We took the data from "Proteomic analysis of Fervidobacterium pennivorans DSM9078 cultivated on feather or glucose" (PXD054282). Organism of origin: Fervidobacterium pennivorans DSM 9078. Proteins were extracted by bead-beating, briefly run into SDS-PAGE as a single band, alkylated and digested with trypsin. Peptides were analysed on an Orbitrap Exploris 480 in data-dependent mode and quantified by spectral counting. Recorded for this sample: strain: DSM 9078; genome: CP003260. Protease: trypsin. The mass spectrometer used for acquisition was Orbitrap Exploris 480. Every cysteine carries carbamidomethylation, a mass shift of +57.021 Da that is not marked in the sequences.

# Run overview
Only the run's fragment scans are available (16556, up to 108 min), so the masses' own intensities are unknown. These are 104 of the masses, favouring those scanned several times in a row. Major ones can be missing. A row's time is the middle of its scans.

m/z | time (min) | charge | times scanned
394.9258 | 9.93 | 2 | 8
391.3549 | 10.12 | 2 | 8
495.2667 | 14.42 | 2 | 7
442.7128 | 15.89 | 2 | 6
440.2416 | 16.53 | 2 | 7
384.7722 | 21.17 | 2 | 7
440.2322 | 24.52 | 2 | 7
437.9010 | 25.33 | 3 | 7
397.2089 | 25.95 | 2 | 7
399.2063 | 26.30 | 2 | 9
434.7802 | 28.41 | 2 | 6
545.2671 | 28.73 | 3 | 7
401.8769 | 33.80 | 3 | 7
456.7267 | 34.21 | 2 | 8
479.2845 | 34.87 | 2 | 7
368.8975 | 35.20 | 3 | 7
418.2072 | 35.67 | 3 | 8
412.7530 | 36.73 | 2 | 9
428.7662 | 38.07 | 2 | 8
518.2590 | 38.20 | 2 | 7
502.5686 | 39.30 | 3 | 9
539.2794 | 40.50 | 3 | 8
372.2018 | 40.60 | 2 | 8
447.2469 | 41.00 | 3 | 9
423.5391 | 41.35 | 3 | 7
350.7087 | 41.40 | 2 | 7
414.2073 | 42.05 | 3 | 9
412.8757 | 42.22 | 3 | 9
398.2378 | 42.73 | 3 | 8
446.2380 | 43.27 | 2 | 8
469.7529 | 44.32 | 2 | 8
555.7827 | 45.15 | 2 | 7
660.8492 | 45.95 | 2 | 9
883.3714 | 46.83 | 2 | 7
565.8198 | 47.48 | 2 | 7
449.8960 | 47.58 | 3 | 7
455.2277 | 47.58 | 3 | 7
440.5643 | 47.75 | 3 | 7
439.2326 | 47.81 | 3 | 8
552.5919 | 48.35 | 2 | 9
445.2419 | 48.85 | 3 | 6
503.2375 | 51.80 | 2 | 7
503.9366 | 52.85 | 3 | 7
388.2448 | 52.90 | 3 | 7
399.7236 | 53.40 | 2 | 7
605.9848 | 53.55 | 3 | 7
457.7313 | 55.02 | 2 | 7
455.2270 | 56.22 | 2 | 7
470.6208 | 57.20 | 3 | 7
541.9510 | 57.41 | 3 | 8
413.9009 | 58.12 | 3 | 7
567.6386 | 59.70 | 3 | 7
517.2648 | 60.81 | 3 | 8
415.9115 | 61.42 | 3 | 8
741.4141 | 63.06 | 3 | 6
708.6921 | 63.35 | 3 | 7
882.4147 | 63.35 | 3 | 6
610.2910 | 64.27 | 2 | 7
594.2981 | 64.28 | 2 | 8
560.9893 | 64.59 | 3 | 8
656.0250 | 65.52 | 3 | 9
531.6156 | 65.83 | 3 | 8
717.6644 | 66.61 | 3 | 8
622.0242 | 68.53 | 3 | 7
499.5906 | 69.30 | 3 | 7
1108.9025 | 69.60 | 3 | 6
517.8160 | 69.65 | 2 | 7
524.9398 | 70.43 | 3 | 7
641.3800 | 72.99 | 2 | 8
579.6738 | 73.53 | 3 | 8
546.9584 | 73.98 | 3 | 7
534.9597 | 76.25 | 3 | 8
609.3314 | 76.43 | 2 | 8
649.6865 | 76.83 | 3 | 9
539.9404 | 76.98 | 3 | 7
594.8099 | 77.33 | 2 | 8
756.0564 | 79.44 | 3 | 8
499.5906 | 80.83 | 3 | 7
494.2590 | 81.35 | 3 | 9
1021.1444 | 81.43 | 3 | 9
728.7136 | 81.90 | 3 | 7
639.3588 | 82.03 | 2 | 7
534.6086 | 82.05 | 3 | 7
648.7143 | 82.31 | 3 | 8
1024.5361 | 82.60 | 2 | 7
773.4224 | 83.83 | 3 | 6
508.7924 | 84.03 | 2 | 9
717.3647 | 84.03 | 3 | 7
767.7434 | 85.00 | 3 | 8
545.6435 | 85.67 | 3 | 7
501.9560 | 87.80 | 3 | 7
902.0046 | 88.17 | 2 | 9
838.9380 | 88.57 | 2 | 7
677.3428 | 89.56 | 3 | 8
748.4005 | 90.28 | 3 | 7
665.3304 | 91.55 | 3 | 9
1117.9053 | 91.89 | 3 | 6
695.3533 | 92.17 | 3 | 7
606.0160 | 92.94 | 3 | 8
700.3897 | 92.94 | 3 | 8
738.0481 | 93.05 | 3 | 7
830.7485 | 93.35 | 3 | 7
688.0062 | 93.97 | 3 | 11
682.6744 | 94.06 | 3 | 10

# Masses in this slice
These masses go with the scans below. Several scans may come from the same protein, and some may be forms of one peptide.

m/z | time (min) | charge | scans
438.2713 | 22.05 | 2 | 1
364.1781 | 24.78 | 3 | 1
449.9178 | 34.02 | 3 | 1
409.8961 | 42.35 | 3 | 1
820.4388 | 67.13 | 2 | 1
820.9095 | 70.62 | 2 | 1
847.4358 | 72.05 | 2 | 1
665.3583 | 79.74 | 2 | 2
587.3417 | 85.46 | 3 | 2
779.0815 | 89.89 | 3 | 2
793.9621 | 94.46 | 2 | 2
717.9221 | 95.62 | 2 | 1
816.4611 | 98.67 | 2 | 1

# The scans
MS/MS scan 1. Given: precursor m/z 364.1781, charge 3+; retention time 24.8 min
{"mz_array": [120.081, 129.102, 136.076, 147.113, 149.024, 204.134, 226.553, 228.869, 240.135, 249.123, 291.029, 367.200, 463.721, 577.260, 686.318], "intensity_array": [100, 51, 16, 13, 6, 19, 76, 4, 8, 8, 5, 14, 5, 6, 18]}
Peak assignments: [(147.113, "y1"), (204.134, "y2"), (367.200, "y3"), (686.318, "y6"), (577.260, "b5"), (129.102, "y1-H2O"), (463.721, "y8-NH3++"), (249.123, "a2"), (120.081, "imm F"), (136.076, "imm Y")]
ID: FEKGDFYGK (very high)

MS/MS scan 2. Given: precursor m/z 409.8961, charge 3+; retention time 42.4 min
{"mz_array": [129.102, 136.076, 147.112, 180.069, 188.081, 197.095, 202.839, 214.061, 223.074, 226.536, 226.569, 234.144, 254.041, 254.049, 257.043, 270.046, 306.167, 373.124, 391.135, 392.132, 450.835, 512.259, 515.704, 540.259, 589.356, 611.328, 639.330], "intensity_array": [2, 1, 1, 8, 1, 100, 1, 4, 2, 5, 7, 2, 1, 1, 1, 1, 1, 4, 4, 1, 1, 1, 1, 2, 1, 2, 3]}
Peak assignments: [(147.112, "y1"), (234.144, "y2"), (589.356, "y5"), (540.259, "b4"), (639.330, "b5"), (129.102, "y1-H2O"), (512.259, "a4"), (611.328, "a5"), (136.076, "imm Y")]
ID: YRGYVIELSK (high)

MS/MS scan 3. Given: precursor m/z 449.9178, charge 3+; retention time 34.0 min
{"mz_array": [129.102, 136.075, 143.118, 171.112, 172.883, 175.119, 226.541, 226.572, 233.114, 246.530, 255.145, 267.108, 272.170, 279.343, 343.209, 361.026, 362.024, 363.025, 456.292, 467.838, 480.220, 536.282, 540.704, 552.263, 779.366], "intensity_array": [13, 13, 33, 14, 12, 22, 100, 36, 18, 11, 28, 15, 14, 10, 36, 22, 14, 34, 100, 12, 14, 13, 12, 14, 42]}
Peak assignments: [(175.119, "y1"), (272.170, "y2"), (343.209, "y3"), (456.292, "y4"), (171.112, "b2"), (536.282, "b5"), (779.366, "b7"), (255.145, "y2-NH3"), (143.118, "a2"), (267.108, "internal EH"), (480.220, "internal EHVN")]
ID: AVEHVNEIIAPR (very high)

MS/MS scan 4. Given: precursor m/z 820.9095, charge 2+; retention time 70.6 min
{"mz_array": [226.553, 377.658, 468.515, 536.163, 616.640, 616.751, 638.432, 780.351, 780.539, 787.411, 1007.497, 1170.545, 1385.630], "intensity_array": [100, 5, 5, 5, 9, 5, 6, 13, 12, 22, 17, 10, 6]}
Peak assignments: [(787.411, "y6"), (1007.497, "y8"), (1170.545, "y9"), (1385.630, "y11")]
ID: GVVNTYGYPIELCR (high)

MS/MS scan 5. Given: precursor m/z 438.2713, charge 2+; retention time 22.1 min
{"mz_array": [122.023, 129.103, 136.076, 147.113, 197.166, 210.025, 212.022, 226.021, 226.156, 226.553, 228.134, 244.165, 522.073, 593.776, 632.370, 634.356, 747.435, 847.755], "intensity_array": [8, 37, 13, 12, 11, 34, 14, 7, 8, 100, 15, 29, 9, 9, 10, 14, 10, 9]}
Peak assignments: [(147.113, "y1"), (244.165, "y2"), (634.356, "y5"), (747.435, "y6"), (632.370, "b5"), (129.103, "y1-H2O"), (226.156, "b4-H2O++"), (136.076, "imm Y")]
ID: KINIYPK (very high)

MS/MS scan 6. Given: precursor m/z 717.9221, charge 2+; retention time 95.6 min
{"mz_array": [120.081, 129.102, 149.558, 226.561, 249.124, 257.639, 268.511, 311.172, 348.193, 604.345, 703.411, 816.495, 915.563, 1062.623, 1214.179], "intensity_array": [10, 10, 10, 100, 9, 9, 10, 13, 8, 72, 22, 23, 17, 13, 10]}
Peak assignments: [(604.345, "y6"), (703.411, "y7"), (816.495, "y8"), (915.563, "y9"), (1062.623, "y10"), (129.102, "y1-H2O"), (249.124, "internal TF"), (311.172, "internal VPGG"), (348.193, "internal TFV"), (120.081, "imm F")]
ID: TGITFVLVPGGVFK (high)

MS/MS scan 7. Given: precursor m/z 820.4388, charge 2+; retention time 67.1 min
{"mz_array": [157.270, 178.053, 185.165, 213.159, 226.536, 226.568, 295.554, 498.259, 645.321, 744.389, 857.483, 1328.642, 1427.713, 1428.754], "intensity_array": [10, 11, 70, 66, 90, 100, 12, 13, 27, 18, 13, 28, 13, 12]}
Peak assignments: [(498.259, "y4"), (645.321, "y5"), (744.389, "y6"), (1328.642, "y11"), (1427.713, "y12"), (213.159, "b2"), (185.165, "a2")]
ID: VIVNENNIVFSTYK (high)

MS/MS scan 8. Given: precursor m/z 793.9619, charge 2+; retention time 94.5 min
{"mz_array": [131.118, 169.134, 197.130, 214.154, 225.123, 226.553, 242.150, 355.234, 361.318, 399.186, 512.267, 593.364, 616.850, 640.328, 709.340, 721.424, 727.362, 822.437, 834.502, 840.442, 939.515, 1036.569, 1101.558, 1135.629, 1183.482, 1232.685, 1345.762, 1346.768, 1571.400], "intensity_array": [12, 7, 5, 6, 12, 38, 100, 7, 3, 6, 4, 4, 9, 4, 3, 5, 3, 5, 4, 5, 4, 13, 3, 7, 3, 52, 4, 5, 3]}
Peak assignments: [(593.364, "y5"), (721.424, "y6"), (834.502, "y7"), (1036.569, "y9"), (1135.629, "y10"), (1232.685, "y11"), (616.850, "y11++"), (1345.762, "y12"), (242.150, "b2"), (355.234, "b3"), (225.123, "b2-NH3"), (214.154, "a2"), (169.134, "internal PV-CO"), (197.130, "internal PV"), (399.186, "internal PVSD"), (512.267, "internal PVSDI"), (640.328, "internal PVSDIQ"), (1346.768, "y12 13C")]
ID: IQIPVSDIQSIVFK (very high)

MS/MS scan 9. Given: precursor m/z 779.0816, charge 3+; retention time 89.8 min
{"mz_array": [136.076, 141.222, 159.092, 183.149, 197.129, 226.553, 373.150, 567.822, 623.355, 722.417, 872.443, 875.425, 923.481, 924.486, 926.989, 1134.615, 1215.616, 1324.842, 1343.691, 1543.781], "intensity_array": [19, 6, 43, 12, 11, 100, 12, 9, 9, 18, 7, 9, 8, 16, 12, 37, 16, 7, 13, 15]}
Peak assignments: [(924.486, "y9"), (1134.615, "y11"), (567.822, "y11++"), (875.425, "b9"), (623.355, "internal PANLLN"), (136.076, "imm Y")]
ID: ASYSAPANLLNVPITGINYASAK (low)

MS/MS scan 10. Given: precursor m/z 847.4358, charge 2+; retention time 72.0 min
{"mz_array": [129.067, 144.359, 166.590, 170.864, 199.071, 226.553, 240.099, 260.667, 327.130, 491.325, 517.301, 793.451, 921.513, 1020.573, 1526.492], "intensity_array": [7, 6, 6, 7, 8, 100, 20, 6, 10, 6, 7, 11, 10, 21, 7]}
Peak assignments: [(517.301, "y4"), (793.451, "y6"), (921.513, "y7"), (1020.573, "y8"), (240.099, "b2-H2O"), (327.130, "b3-H2O")]
ID: EQSSEIVQYIQLEK (high)

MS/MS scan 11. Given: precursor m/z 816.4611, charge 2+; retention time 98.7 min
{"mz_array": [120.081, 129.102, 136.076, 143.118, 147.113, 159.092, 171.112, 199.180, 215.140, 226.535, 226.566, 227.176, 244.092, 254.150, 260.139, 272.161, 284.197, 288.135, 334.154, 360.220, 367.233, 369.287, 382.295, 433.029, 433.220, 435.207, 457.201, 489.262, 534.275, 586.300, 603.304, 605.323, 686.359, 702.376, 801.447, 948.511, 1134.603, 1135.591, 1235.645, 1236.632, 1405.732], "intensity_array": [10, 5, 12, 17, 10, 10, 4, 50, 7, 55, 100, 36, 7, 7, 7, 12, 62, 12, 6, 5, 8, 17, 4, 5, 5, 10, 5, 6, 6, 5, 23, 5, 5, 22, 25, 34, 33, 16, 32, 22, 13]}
Peak assignments: [(147.113, "y1"), (360.220, "y3"), (489.262, "y4"), (603.304, "y5"), (702.376, "y6"), (801.447, "y7"), (948.511, "y8"), (1134.603, "y9"), (1235.645, "y10"), (1405.732, "y12"), (227.176, "b2"), (284.197, "b3"), (129.102, "y1-H2O"), (199.180, "a2"), (143.118, "internal LG-CO"), (171.112, "internal LG"), (215.140, "internal IT"), (244.092, "internal NE"), (254.150, "internal GIT-H2O"), (260.139, "internal TW-CO"), (272.161, "internal GIT"), (288.135, "internal TW"), (334.154, "internal WF"), (433.220, "internal WFV"), (457.201, "internal VNEN"), (120.081, "imm F"), (159.092, "imm W")]
ID: LLGITWFVVNENVK (very high)

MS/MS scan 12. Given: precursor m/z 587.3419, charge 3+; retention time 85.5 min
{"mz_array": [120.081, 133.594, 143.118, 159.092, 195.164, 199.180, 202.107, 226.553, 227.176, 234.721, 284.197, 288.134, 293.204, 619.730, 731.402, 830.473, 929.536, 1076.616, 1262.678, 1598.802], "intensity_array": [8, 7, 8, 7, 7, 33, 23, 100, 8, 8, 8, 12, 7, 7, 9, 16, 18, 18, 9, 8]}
Relative to scan 11, the neutral mass is about 128.10 Da heavier. Shared peaks include scan 11's b2 and b3. Moved by the same mass: that scan's y5 to 731.402 (y6 here), y6 to 830.473 (y7 here), y7 to 929.536 (y8 here), y8 to 1076.616 (y9 here), y9 to 1262.678 (y10 here).
Peak assignments: [(731.402, "y6"), (830.473, "y7"), (929.536, "y8"), (1076.616, "y9"), (1262.678, "y10"), (227.176, "b2"), (284.197, "b3"), (199.180, "a2"), (288.134, "internal TW"), (120.081, "imm F"), (159.092, "imm W")]
ID: LLGITWFVVNENVKK (very high)

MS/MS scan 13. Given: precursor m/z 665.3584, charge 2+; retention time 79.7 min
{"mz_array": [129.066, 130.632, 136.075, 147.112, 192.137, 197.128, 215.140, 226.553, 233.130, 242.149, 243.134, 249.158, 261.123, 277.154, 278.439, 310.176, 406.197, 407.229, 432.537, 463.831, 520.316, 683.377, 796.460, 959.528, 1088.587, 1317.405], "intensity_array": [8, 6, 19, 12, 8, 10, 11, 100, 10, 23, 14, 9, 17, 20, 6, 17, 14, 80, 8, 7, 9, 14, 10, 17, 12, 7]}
Peak assignments: [(147.112, "y1"), (310.176, "y2"), (407.229, "y3"), (520.316, "y4"), (683.377, "y5"), (796.460, "y6"), (959.528, "y7"), (1088.587, "y8"), (129.066, "b2"), (242.149, "b3"), (215.140, "internal LE-CO"), (233.130, "internal PY-CO"), (243.134, "internal LE"), (249.158, "internal YI-CO"), (261.123, "internal PY"), (277.154, "internal YI"), (406.197, "internal LEY"), (136.075, "imm Y")]
ID: GALEYIYIPYK (very high)

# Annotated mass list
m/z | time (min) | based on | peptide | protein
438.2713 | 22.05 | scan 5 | KINIYPK | PDZ domain-containing protein (H9UAI4)
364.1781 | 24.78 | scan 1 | FEKGDFYGK | gcvT
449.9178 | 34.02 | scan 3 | AVEHVNEIIAPR | eno
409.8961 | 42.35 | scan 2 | YRGYVIELSK | PDZ domain-containing protein (H9UAI4)
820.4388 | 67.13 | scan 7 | VIVNENNIVFSTYK | PDZ domain-containing protein (H9UAI4)
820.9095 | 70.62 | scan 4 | GVVNTYGYPIELCR | PDZ domain-containing protein (H9UAI4)
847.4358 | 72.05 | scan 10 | EQSSEIVQYIQLEK | PDZ domain-containing protein (H9UAI4)
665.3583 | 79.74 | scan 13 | GALEYIYIPYK | PDZ domain-containing protein (H9UAI4)
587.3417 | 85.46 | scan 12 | LLGITWFVVNENVKK | PDZ domain-containing protein (H9UAI4)
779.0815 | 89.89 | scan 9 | ASYSAPANLLNVPITGINYASAK (uncertain) | PDZ domain-containing protein (H9UAI4), if the peptide is right
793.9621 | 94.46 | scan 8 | IQIPVSDIQSIVFK | PDZ domain-containing protein (H9UAI4)
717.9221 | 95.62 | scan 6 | TGITFVLVPGGVFK | PDZ domain-containing protein (H9UAI4)
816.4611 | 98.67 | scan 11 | LLGITWFVVNENVK | PDZ domain-containing protein (H9UAI4)

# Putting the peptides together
- Scans 2, 4, 5, 6, 7, 8, 10, 11, 12 and 13: 10 peptides of PDZ domain-containing protein (Ferpe_0387, H9UAI4). These scans cover residues 56-69, 87-96, 183-193, 230-243, 247-260, 286-292, 299-312, 463-476 and 549-563 of its 643 residues. Scan 9 may belong here too.